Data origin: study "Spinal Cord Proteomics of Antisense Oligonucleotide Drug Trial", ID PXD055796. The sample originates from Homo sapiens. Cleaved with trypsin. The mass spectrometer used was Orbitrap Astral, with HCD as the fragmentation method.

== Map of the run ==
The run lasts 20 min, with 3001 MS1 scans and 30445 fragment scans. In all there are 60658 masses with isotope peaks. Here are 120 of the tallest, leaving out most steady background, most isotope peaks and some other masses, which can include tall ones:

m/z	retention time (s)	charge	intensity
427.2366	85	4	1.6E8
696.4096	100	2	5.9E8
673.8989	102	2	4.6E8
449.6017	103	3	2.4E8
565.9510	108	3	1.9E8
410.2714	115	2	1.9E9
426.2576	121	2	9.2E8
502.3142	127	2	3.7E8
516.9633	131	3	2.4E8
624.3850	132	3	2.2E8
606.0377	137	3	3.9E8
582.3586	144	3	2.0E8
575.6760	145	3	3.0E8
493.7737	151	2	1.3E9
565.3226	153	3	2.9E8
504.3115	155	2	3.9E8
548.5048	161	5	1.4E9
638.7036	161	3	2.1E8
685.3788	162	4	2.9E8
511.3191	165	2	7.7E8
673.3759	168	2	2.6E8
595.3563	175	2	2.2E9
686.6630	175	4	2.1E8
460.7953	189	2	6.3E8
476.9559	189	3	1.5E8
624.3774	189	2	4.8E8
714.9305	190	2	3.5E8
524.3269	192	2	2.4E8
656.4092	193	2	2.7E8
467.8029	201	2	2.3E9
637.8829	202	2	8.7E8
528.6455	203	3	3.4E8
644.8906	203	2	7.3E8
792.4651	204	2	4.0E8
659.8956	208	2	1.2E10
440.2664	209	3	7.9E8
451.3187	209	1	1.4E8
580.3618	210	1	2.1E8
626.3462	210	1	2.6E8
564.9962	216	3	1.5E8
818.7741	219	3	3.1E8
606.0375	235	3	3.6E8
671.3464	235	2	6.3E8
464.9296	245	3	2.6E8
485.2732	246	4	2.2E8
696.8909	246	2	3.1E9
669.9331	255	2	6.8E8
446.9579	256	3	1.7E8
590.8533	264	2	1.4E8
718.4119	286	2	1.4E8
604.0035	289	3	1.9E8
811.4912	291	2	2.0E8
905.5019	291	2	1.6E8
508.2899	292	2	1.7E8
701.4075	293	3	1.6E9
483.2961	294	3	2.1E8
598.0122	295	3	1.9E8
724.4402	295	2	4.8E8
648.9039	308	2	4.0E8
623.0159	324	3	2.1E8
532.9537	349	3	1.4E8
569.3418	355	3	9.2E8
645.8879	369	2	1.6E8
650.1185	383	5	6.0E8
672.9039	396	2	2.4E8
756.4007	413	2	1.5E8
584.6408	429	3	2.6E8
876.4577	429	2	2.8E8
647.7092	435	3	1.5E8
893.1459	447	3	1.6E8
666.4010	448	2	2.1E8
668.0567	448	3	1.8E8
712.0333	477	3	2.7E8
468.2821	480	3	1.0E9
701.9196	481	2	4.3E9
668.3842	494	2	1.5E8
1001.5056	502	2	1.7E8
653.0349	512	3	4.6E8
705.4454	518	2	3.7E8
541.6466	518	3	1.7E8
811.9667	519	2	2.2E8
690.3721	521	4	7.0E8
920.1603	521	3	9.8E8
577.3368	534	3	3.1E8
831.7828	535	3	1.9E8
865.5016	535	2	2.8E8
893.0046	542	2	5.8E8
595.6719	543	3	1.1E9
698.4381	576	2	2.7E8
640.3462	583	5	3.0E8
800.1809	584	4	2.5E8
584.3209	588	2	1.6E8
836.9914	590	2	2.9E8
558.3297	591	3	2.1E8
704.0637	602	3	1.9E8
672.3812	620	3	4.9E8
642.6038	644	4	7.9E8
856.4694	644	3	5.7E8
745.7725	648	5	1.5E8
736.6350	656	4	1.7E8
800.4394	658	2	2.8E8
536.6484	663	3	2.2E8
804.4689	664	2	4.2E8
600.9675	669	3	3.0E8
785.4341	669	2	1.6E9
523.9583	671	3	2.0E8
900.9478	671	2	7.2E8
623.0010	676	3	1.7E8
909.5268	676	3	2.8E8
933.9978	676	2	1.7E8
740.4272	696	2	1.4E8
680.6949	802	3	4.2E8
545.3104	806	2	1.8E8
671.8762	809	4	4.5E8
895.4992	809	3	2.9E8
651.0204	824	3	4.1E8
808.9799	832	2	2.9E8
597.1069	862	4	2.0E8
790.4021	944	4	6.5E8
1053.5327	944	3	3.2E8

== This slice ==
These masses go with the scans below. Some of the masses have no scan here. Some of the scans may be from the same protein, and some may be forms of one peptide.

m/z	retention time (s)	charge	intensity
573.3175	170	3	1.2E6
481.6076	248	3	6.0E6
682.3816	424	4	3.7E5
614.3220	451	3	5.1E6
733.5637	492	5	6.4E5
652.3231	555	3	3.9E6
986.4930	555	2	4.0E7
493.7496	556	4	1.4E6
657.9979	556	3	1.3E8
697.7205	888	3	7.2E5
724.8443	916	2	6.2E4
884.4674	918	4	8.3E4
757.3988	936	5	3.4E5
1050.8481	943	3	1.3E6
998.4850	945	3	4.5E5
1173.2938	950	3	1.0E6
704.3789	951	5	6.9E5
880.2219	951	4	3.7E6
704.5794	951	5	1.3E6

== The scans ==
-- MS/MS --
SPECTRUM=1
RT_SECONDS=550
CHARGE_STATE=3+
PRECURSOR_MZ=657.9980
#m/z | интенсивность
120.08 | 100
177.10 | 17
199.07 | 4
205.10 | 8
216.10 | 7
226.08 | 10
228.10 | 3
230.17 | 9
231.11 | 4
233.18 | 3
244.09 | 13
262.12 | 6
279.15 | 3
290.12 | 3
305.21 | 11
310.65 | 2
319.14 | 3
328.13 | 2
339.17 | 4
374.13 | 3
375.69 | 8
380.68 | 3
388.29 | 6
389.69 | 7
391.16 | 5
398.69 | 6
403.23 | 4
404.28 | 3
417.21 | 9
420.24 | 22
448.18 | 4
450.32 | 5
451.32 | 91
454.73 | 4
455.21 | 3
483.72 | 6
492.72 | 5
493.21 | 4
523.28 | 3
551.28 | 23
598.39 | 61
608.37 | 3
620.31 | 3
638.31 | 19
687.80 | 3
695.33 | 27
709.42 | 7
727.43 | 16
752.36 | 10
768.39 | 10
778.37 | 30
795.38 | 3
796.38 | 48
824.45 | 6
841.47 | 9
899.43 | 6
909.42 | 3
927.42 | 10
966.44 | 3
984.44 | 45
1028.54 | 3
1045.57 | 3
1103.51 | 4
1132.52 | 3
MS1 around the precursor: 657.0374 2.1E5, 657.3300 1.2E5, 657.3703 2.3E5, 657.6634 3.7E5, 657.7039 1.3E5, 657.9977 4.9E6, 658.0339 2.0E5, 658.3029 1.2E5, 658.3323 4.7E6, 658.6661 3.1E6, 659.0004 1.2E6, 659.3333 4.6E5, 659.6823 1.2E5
Suggested sequence: [+304.2071]-DMSGTMGFNEFK[+304.2071], very strong, 99%
From: Sorcin (SRI, P30626)
Fragment ions:
imm F 120.08
internal GF-CO 177.10
internal GF 205.10
internal NE-CO 216.10
internal NE-H2O 226.08
internal NE 244.09
internal FN 262.12
internal GTM 290.12
intact tag 305.21
internal GFN 319.14
internal FNE 391.16
b1+ 420.24
internal GFNE 448.18
y1+ 451.32
y6++ 523.28
b2+ 551.28
y2+ 598.39
b3-H2O+ 620.31
b3+ 638.31
b4+ 695.33
y3-H2O+ 709.42
y3+ 727.43
a5+ 768.39
b5-H2O+ 778.37
b5+ 796.38
y4-NH3+ 824.45
y4+ 841.47
a6+ 899.43
b6-H2O+ 909.42
b6+ 927.42
b7-H2O+ 966.44
b7+ 984.44
y6-NH3+ 1028.54
y6+ 1045.57

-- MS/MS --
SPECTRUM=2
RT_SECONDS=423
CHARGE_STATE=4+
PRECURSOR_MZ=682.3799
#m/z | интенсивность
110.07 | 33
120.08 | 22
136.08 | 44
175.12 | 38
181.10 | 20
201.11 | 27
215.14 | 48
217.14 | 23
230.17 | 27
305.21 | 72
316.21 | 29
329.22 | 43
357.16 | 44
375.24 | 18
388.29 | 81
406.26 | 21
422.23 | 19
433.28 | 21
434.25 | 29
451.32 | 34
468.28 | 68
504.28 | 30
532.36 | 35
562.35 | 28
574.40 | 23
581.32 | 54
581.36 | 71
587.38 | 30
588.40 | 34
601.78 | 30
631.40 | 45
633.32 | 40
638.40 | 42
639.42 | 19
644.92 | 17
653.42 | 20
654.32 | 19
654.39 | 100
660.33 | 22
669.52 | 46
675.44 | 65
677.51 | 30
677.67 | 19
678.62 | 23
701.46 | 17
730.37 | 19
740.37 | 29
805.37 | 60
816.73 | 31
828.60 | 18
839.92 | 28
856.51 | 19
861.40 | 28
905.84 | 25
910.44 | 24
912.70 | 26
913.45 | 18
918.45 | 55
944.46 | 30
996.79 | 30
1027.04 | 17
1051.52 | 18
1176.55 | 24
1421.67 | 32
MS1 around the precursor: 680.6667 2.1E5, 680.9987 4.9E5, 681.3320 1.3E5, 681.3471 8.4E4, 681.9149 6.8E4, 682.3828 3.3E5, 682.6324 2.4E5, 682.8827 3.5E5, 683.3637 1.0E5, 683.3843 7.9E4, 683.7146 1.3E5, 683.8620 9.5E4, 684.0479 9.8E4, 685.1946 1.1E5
Suggested sequence: ELK[+304.2071]PTK[+304.2071]PMQFLGDEETVR, strong, 90%
From: Phosphoglycerate mutase 2 (PGAM2, P15259)
Fragment ions:
imm F 120.08
y1+ 175.12
a2+ 215.14
intact tag 305.21
b3-H2O++ 329.22
internal PMQ 357.16
y4+ 504.28
internal K[+304.2071]PT 631.40
y5+ 633.32
b6++ 653.42
b3+ 675.44
y7+ 805.37
b5-NH3+ 856.51
y8+ 918.45
y10-NH3+ 1176.55
y12+ 1421.67

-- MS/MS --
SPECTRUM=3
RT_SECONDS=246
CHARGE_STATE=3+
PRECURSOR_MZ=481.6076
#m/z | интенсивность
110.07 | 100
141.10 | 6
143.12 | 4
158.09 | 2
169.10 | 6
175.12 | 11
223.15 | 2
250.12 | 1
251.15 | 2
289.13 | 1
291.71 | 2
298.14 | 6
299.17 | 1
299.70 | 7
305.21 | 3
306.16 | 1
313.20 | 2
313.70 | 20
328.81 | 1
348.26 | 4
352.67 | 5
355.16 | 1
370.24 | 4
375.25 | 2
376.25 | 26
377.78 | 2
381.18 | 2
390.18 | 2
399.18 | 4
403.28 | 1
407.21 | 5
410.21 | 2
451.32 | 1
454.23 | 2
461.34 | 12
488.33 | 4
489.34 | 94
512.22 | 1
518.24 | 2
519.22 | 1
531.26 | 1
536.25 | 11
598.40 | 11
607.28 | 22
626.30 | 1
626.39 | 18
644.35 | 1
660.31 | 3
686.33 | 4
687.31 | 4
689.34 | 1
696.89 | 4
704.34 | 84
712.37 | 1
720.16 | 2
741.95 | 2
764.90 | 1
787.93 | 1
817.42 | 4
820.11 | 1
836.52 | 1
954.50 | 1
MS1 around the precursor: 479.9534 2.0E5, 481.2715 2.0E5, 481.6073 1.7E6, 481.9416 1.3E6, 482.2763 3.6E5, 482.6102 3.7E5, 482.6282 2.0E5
Suggested sequence: [+304.2071]-AIHLPAETMR, very strong, 99%
From: Ubiquitin carboxyl-terminal hydrolase 47 (USP47, Q96K76)
Fragment ions:
imm H 110.07
internal PA-CO 141.10
y1-NH3+ 158.09
internal PA 169.10
y1+ 175.12
internal IH-CO 223.15
internal IH 251.15
y2-NH3+ 289.13
internal PAE 298.14
intact tag 305.21
y2+ 306.16
b3++ 313.70
a1+ 348.26
y6++ 352.67
b4++ 370.24
b1+ 376.25
y3-NH3+ 390.18
internal PAET 399.18
y3+ 407.21
a2+ 461.34
b2+ 489.34
y4-H2O+ 518.24
y4-NH3+ 519.22
y4+ 536.25
a3+ 598.40
y5+ 607.28
b3+ 626.39
y6-H2O+ 686.33
y6-NH3+ 687.31
y6+ 704.34
y7+ 817.42
b5+ 836.52

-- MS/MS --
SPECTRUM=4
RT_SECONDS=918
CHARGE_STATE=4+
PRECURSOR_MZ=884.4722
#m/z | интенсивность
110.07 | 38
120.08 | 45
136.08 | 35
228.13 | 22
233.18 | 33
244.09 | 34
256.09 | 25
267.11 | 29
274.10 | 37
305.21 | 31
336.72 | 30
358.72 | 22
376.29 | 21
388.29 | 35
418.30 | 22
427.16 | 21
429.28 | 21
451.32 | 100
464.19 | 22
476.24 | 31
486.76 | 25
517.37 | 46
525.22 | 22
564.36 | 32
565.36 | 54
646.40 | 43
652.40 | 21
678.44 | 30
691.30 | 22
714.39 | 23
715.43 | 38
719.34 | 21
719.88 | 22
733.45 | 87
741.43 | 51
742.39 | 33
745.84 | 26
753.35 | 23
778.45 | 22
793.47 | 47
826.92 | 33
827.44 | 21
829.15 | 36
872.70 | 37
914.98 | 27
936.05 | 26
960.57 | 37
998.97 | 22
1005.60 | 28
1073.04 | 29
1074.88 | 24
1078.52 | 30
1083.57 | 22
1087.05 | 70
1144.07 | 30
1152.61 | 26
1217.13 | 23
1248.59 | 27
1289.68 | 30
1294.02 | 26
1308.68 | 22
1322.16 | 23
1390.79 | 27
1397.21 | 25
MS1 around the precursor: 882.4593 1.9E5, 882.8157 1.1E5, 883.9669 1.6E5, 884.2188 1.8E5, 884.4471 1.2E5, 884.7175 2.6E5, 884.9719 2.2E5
Suggested sequence: [+304.2071]-VLESINVQM[+15.9949]DENTLHEILNEVDLNK[+304.2071] isolated at M+1, strong, 85%
From: Glycerol-3-phosphate dehydrogenase, mitochondrial (GPD2, P43304)
Fragment ions:
imm H 110.07
intact tag 305.21
a1+ 376.29
y1+ 451.32
b2+ 517.37
y2+ 565.36
b3+ 646.40
y3+ 678.44
b4-H2O+ 715.43
b4+ 733.45
y4+ 793.47
b6+ 960.57
b16-NH3++ 1078.52
b16++ 1087.05

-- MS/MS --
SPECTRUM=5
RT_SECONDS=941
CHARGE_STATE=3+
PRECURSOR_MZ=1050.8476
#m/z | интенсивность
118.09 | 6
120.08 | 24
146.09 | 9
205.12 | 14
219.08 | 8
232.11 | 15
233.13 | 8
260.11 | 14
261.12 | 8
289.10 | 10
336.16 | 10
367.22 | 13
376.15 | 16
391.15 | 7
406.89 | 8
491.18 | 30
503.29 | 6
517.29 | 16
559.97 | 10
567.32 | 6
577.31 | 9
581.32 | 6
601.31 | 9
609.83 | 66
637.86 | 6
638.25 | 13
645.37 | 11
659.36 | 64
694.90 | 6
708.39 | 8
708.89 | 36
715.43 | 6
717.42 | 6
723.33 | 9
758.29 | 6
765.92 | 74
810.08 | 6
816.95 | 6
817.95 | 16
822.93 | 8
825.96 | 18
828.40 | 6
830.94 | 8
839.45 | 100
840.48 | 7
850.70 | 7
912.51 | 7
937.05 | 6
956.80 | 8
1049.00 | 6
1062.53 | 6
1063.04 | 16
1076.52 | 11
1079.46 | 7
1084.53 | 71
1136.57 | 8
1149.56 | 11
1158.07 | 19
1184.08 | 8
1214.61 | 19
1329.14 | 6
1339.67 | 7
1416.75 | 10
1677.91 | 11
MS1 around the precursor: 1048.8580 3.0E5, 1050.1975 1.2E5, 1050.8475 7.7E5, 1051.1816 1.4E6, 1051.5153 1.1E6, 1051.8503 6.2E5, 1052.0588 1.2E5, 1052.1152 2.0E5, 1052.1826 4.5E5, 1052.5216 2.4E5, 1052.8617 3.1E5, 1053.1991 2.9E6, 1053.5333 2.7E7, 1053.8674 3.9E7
Suggested sequence: [+304.2071]-RRDTAQ[+0.9840]QGVVNFPYDDFIQC[+57.0215]VMSV, very weak, 35% / [+304.2071]-RR[+0.9840]DTAQQGVVNFPYDDFIQC[+57.0215]VMSV, very weak, 15%
From: Sorcin (SRI, P30626), if the peptide is right
Fragment ions for the first candidate:
y1+ 118.09
imm F 120.08
y2+ 205.12
internal MS 219.08
internal C[+57.0215]V-CO 232.11
internal PY-CO 233.13
internal C[+57.0215]V 260.11
internal PY 261.12
internal QC[+57.0215] 289.10
y3+ 336.16
internal PYD 376.15
internal C[+57.0215]VM 391.15
internal PYDD 491.18
b6++ 517.29
b7++ 581.32
b8-NH3++ 601.31
b8++ 609.83
internal PYDDF 638.25
b9++ 659.36
b10++ 708.89
b11++ 765.92
b12-NH3++ 830.94
b12++ 839.45
b16++ 1084.53
b17-NH3++ 1149.56
b17++ 1158.07
b18++ 1214.61
b12+ 1677.91

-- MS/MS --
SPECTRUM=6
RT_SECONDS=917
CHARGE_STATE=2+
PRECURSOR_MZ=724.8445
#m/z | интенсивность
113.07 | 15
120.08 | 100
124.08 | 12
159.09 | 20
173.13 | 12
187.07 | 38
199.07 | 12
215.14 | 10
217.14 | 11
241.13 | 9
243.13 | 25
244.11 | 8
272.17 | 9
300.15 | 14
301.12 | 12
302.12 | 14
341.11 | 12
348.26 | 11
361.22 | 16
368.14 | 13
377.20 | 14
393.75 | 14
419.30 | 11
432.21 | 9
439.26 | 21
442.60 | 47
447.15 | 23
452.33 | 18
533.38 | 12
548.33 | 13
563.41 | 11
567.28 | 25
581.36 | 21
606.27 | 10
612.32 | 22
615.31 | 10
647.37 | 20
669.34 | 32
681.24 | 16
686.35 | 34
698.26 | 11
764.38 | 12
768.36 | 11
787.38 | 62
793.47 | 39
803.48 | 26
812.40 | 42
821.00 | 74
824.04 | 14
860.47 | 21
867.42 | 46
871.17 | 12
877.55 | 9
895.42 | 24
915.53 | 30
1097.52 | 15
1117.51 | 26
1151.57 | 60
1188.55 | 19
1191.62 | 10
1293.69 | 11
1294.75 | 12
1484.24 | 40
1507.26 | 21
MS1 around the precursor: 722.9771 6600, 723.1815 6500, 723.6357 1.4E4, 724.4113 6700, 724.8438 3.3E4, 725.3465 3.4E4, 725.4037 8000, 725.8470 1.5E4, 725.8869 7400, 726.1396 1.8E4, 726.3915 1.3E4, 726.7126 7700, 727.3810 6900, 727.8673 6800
Suggested sequence: [+304.2071]-FC[+57.0215]GWFDAEL, very weak, 30%
From: Phosphoglycerate mutase 2 (PGAM2, P15259), if the peptide is right
Fragment ions:
imm F 120.08
imm W 159.09
y2-H2O+ 243.13
b2+ 612.32
b3+ 669.34
b6+ 1117.51
b7+ 1188.55

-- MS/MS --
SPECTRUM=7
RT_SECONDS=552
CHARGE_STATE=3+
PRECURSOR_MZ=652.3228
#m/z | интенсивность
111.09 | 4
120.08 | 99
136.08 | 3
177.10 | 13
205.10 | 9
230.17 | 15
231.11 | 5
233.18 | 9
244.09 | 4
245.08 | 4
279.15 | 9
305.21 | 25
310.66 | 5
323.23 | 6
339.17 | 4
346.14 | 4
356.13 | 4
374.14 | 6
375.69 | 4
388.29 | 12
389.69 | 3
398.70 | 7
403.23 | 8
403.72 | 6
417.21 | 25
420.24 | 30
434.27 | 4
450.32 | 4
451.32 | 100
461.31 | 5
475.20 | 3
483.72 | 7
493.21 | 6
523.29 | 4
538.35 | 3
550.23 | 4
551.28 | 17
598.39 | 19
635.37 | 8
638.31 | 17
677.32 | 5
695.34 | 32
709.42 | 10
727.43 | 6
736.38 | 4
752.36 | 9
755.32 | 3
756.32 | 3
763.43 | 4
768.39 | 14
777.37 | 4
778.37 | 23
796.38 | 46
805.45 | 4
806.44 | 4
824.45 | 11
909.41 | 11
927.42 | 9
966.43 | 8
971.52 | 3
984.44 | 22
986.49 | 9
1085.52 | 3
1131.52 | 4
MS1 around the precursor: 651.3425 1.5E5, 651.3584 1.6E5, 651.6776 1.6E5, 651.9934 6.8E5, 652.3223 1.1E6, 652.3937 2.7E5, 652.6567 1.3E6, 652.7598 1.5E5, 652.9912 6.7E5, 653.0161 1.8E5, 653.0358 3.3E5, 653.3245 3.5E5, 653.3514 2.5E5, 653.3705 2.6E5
Relative to scan 1, this peptide measures about 17.03 Da lighter. Recurring here: that scan's b3+, b4+, b5+, b6+, b7+, y1+, y2+ and y3+. Shifted by that mass: scan 1's y4+ to 824.45.
Suggested sequence: [+304.2071]-DMSGTMGFN[-17.0265]EFK[+304.2071], strong, 90%
From: Sorcin (SRI, P30626)
Fragment ions:
imm F 120.08
internal GF-CO 177.10
internal GF 205.10
intact tag 305.21
internal FN[-17.0265]E-H2O 356.13
internal FN[-17.0265]E 374.14
b1+ 420.24
y1+ 451.32
a2+ 523.29
b2+ 551.28
y2+ 598.39
b3+ 638.31
b4-H2O+ 677.32
b4+ 695.34
y3-H2O+ 709.42
y3+ 727.43
a5+ 768.39
b5-H2O+ 778.37
b5+ 796.38
y4-H2O+ 806.44
y4+ 824.45
b6-H2O+ 909.41
b6+ 927.42
b7-H2O+ 966.43
y5+ 971.52
b7+ 984.44
b8+ 1131.52

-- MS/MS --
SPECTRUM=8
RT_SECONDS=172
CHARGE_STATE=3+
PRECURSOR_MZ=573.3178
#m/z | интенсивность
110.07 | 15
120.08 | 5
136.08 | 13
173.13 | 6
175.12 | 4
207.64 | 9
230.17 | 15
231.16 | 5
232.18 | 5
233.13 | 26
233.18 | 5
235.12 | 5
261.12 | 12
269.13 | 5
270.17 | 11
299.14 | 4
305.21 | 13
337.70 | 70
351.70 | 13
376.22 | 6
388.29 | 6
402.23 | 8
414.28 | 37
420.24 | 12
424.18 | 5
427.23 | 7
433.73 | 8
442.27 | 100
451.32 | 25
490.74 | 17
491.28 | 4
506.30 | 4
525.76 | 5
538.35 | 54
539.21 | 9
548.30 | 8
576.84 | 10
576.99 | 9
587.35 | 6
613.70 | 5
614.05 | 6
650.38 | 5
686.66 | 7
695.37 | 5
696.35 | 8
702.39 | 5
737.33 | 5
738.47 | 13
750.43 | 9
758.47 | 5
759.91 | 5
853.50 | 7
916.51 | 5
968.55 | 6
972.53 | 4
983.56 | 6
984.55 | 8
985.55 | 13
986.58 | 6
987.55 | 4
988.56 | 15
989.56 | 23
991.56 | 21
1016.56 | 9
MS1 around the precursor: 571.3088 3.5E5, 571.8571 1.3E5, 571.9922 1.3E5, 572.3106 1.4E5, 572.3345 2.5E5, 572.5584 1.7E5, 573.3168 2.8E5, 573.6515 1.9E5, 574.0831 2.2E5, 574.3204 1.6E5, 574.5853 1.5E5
Suggested sequence: [+304.2071]-HPYYN[+0.9840]SISK[+304.2071], very strong, 99%
From: Phosphoglycerate mutase 2 (PGAM2, P15259)
Fragment ions:
imm H 110.07
imm Y 136.08
internal PY-CO 233.13
internal PY 261.12
b2++ 270.17
intact tag 305.21
b3++ 351.70
a1+ 414.28
internal PYY 424.18
b1+ 442.27
y1+ 451.32
b5++ 490.74
y2+ 538.35
internal PYYN[+0.9840] 539.21
b3+ 702.39
y4+ 738.47
y5+ 853.50
y6+ 1016.56

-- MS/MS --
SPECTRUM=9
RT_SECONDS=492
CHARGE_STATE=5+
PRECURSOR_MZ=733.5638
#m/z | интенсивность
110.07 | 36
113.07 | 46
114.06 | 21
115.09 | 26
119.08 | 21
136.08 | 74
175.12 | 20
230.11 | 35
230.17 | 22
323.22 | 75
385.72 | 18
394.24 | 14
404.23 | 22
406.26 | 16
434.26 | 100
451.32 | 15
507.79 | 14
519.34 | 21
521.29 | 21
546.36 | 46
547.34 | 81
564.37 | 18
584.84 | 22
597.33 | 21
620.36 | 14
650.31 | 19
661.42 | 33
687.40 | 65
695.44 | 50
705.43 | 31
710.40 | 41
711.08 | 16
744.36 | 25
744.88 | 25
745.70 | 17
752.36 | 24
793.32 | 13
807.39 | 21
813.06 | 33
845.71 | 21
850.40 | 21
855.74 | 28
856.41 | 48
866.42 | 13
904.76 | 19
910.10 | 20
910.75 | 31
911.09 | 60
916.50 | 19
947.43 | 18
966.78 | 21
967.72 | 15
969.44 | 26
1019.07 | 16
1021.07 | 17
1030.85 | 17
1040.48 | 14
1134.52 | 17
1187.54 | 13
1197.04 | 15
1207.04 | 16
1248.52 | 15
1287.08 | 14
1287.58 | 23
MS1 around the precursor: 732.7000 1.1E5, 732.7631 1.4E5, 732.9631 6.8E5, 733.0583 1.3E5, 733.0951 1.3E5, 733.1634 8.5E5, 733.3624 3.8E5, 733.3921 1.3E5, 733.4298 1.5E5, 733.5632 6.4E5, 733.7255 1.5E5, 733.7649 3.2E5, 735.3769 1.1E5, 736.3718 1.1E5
Suggested sequence: no reliable match

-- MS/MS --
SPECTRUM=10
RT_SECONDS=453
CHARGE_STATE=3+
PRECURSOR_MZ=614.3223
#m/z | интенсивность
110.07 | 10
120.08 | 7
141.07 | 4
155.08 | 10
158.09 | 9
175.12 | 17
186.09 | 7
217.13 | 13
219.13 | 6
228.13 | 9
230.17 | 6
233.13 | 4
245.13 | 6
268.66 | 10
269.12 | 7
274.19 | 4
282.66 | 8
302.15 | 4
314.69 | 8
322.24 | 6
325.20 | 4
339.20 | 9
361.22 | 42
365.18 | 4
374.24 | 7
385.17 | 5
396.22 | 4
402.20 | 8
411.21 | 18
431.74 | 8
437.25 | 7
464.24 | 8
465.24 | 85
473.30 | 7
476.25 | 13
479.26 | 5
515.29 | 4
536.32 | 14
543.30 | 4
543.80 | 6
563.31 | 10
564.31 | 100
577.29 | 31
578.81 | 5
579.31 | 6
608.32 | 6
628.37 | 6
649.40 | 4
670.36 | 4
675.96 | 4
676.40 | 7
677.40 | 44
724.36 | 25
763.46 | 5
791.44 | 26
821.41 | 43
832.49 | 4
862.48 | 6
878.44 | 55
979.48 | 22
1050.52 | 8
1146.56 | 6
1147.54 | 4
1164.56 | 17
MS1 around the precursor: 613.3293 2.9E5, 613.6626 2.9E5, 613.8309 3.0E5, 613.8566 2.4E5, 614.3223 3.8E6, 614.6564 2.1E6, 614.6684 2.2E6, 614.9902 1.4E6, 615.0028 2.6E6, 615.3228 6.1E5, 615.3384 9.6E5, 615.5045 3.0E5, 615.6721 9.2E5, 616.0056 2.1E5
Suggested sequence: [+304.2071]-C[+57.0215]VINATGPFTDSVR, very strong, 99%
From: Glycerol-3-phosphate dehydrogenase, mitochondrial (GPD2, P43304)
Fragment ions:
imm F 120.08
internal GP 155.08
y1-NH3+ 158.09
y1+ 175.12
internal NA 186.09
internal PF-CO 217.13
internal IN 228.13
internal PF 245.13
y2+ 274.19
internal GPF 302.15
y3+ 361.22
y7-H2O++ 402.20
y7++ 411.21
a1+ 437.25
b1+ 465.24
y4+ 476.25
a2+ 536.32
b2+ 564.31
y5+ 577.29
precursor-H2O+++ 608.32
a3+ 649.40
b3+ 677.40
y6+ 724.36
b4+ 791.44
y7+ 821.41
b5+ 862.48
y8+ 878.44
y9+ 979.48
y10+ 1050.52
y11-H2O+ 1146.56
y11-NH3+ 1147.54
y11+ 1164.56

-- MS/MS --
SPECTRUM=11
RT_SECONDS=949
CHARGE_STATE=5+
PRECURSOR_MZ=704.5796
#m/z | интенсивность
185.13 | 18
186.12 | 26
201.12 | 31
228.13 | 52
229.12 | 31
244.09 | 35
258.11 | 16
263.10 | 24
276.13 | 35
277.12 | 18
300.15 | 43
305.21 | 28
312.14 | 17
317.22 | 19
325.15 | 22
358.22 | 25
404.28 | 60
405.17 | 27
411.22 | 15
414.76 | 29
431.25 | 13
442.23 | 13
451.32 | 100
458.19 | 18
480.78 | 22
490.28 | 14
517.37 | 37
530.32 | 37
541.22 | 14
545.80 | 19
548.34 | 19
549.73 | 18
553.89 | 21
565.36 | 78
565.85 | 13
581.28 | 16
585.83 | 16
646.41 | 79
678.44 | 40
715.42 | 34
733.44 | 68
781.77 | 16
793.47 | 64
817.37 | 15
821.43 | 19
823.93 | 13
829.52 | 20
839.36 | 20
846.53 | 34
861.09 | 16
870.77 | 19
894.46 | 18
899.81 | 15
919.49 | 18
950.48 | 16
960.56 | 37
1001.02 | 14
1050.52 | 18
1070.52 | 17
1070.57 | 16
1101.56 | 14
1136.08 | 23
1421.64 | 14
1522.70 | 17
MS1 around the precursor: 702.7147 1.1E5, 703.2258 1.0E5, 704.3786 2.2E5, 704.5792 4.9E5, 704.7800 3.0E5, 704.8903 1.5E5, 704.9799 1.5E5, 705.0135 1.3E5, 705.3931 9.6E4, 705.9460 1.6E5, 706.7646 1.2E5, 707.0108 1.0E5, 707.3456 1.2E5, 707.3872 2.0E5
Suggested sequence: [+304.2071]-VLESINVQMDENTLHEILNEVDLNK[+304.2071] isolated at M+1, strong, 90%
From: Glycerol-3-phosphate dehydrogenase, mitochondrial (GPD2, P43304)
Fragment ions:
intact tag 305.21
b1+ 404.28
internal VDLN 442.23
y1+ 451.32
internal NEVD 458.19
b2+ 517.37
y2-NH3+ 548.34
y2+ 565.36
b3+ 646.41
y3+ 678.44
b4-H2O+ 715.42
b4+ 733.44
y4+ 793.47
b5+ 846.53
b6+ 960.56
b16-NH3++ 1070.52

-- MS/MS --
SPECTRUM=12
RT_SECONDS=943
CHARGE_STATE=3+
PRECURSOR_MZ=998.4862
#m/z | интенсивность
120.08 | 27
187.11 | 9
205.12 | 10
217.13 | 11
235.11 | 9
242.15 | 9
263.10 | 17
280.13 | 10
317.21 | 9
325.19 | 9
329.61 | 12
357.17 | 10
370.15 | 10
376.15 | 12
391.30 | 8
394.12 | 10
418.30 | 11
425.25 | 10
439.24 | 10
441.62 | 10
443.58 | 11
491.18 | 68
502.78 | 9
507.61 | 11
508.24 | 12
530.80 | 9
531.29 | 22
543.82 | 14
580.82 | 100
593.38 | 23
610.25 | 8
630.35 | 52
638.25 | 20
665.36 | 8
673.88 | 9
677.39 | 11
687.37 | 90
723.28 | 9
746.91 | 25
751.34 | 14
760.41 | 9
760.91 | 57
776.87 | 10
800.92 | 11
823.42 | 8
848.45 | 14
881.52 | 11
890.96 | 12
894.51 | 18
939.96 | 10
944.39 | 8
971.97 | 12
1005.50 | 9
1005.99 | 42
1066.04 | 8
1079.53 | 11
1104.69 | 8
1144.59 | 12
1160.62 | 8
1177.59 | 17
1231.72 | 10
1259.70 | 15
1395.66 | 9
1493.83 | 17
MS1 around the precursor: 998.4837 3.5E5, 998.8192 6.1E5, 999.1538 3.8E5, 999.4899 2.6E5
Suggested sequence: [+304.2071]-RDTAQQGVVNFPYDDFIQC[+57.0215]VMSV, very strong, 99%
From: Sorcin (SRI, P30626)
Fragment ions:
imm F 120.08
y2-H2O+ 187.11
y2+ 205.12
internal DF-CO 235.11
internal IQ 242.15
internal DF 263.10
internal PYD 376.15
internal YDD 394.12
internal PYDD 491.18
b6++ 502.78
b7++ 531.29
b8++ 580.82
b9++ 630.35
internal PYDDF 638.25
b3+ 677.39
b10++ 687.37
b11++ 760.91
b12-NH3++ 800.92
b13++ 890.96
b14-NH3++ 939.96
b15++ 1005.99
b16++ 1079.53
b8+ 1160.62
b9+ 1259.70

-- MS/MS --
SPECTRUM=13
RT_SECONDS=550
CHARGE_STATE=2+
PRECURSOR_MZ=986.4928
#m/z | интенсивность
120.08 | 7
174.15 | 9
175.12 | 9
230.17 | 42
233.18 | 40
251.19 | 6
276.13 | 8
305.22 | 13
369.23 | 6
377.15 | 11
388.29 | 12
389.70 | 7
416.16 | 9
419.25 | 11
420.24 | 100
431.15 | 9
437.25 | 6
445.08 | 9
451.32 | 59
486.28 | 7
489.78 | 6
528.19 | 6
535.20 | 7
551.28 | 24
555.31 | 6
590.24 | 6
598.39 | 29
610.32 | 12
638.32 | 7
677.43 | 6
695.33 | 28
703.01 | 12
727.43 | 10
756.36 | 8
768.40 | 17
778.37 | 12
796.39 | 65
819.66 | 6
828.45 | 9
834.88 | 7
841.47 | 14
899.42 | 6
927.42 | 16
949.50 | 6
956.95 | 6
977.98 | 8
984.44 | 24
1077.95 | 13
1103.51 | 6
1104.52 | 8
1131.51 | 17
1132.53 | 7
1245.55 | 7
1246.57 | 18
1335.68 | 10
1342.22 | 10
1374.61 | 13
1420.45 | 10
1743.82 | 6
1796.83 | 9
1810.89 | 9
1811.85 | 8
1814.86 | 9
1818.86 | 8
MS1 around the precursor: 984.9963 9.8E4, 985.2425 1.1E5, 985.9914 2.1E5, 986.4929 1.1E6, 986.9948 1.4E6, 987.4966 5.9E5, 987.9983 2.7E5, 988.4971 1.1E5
The same neutral mass as scan 1, at another charge and at about the same time. The peaks in common include that scan's b4+, b5+, b6+, b7+, y1+, y2+, y3+ and y4+.
Suggested sequence: [+304.2071]-DMSGTMGFNEFK[+304.2071], very strong, 99%
From: Sorcin (SRI, P30626)
Fragment ions:
imm F 120.08
intact tag 305.22
internal MSGT 377.15
b1+ 420.24
y1+ 451.32
b2+ 551.28
y2+ 598.39
a3+ 610.32
b3+ 638.32
b4+ 695.33
y3+ 727.43
b5-H2O+ 778.37
b5+ 796.39
y4+ 841.47
b6+ 927.42
precursor-NH3++ 977.98
b7+ 984.44
a8+ 1103.51
b8+ 1131.51
b9+ 1245.55
b10+ 1374.61

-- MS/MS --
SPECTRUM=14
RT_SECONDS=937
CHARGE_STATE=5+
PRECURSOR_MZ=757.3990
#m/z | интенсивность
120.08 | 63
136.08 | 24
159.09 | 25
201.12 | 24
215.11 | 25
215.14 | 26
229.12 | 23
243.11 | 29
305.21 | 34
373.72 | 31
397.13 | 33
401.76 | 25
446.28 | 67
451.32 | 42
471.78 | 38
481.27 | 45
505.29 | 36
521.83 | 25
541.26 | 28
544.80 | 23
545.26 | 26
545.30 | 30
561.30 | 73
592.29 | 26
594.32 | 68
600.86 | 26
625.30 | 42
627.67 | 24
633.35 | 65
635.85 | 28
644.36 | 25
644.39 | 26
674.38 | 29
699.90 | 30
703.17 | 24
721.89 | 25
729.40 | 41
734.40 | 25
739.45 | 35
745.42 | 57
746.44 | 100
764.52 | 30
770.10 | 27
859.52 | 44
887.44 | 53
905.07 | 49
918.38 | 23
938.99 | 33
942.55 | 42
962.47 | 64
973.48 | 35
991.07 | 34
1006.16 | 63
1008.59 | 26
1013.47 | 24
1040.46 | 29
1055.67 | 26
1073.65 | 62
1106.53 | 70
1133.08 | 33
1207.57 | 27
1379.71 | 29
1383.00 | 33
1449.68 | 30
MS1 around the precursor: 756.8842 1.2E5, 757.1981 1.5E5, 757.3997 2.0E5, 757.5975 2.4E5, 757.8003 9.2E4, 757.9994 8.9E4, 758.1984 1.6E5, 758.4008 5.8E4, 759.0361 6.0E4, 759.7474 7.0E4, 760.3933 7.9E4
Suggested sequence: [+304.2071]-EAQLLTLQNTSEFDILVIGGGATGSGC[+57.0215]ALDAVTR isolated at M+1, strong, 90%
From: Glycerol-3-phosphate dehydrogenase, mitochondrial (GPD2, P43304)
Fragment ions:
imm F 120.08
internal GGGA 243.11
intact tag 305.21
y4+ 446.28
b2+ 505.29
y5+ 561.30
b3+ 633.35
y6+ 674.38
y7+ 745.42
b4+ 746.44
b5+ 859.52
y8-H2O+ 887.44
b6-H2O+ 942.55
y9+ 962.47
b7+ 1073.65
y11+ 1106.53
y12+ 1207.57
y16+ 1449.68

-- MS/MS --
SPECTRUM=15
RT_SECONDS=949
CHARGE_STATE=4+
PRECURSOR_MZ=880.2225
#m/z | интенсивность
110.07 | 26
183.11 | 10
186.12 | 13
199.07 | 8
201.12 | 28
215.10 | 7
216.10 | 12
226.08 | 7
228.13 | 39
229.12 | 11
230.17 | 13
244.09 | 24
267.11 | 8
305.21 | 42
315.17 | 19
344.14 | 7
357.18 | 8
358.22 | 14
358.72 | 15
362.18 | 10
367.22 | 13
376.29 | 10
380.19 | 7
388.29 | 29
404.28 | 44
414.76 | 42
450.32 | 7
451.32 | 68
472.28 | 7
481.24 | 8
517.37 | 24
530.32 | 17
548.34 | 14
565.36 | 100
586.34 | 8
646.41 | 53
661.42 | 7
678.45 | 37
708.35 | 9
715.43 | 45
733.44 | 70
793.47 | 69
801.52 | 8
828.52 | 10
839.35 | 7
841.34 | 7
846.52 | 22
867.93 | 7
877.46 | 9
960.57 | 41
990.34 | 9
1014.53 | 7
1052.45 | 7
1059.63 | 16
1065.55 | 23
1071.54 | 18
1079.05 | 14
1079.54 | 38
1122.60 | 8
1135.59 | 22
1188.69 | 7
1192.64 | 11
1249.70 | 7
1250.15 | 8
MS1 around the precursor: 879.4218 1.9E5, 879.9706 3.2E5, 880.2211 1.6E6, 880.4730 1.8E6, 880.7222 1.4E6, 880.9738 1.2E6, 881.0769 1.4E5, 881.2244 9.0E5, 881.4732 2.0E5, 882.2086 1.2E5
Suggested sequence: [+304.2071]-VLESINVQMDENTLHEILNEVDLNK[+304.2071], very strong, 99%
From: Glycerol-3-phosphate dehydrogenase, mitochondrial (GPD2, P43304)
Fragment ions:
imm H 110.07
internal SI-H2O 183.11
internal SI 201.12
internal VD 215.10
internal NT 216.10
internal EN-H2O 226.08
internal IN 228.13
internal EN 244.09
intact tag 305.21
internal SIN 315.17
internal EVD 344.14
internal LHE-H2O 362.18
a1+ 376.29
internal LHE 380.19
b1+ 404.28
y1+ 451.32
internal TLHE 481.24
b2+ 517.37
y2-NH3+ 548.34
y2+ 565.36
b3+ 646.41
y3-NH3+ 661.42
y3+ 678.45
b4-H2O+ 715.43
b4+ 733.44
y4+ 793.47
b5-H2O+ 828.52
b5+ 846.52
b6+ 960.57
b15++ 1014.53
b7+ 1059.63
b16++ 1079.05
b17++ 1135.59

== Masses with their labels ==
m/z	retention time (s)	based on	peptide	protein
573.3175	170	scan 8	[+304.2071]-HPYYN[+0.9840]SISK[+304.2071]	PGAM2
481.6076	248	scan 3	[+304.2071]-AIHLPAETMR	USP47
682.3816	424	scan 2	ELK[+304.2071]PTK[+304.2071]PMQFLGDEETVR	PGAM2
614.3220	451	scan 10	[+304.2071]-C[+57.0215]VINATGPFTDSVR	GPD2
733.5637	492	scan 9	unlabelled	-
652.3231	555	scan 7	[+304.2071]-DMSGTMGFN[-17.0265]EFK[+304.2071]	SRI
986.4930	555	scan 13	[+304.2071]-DMSGTMGFNEFK[+304.2071]	SRI
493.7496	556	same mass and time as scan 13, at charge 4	[+304.2071]-DMSGTMGFNEFK[+304.2071]	SRI
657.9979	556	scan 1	[+304.2071]-DMSGTMGFNEFK[+304.2071]	SRI
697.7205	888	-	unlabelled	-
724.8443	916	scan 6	[+304.2071]-FC[+57.0215]GWFDAEL (only a guess)	PGAM2, if the peptide is right
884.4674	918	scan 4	[+304.2071]-VLESINVQM[+15.9949]DENTLHEILNEVDLNK[+304.2071] isolated at M+1	GPD2
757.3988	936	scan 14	[+304.2071]-EAQLLTLQNTSEFDILVIGGGATGSGC[+57.0215]ALDAVTR isolated at M+1	GPD2
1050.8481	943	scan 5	[+304.2071]-RRDTAQ[+0.9840]QGVVNFPYDDFIQC[+57.0215]VMSV (only a guess)	SRI, if the peptide is right
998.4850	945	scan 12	[+304.2071]-RDTAQQGVVNFPYDDFIQC[+57.0215]VMSV	SRI
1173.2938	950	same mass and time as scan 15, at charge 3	[+304.2071]-VLESINVQMDENTLHEILNEVDLNK[+304.2071]	GPD2
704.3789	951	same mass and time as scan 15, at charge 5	[+304.2071]-VLESINVQMDENTLHEILNEVDLNK[+304.2071]	GPD2
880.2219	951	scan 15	[+304.2071]-VLESINVQMDENTLHEILNEVDLNK[+304.2071]	GPD2
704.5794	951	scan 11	[+304.2071]-VLESINVQMDENTLHEILNEVDLNK[+304.2071] isolated at M+1	GPD2

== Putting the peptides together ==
- Scans 1, 7, 12 and 13: 2 peptides of Sorcin (SRI, P30626). These scans cover residues 85-96 and 176-198 of its 198 residues. Scan 5 may belong here too.
- Scans 2 and 8: 2 peptides of Phosphoglycerate mutase 2 (PGAM2, P15259). These scans cover residues 130-138 and 223-240 of its 253 residues. Scan 6 may belong here too.
- Scans 4, 10, 11, 14 and 15: 3 peptides of Glycerol-3-phosphate dehydrogenase, mitochondrial (GPD2, P43304). These scans cover residues 58-91, 285-298 and 651-675 of its 727 residues.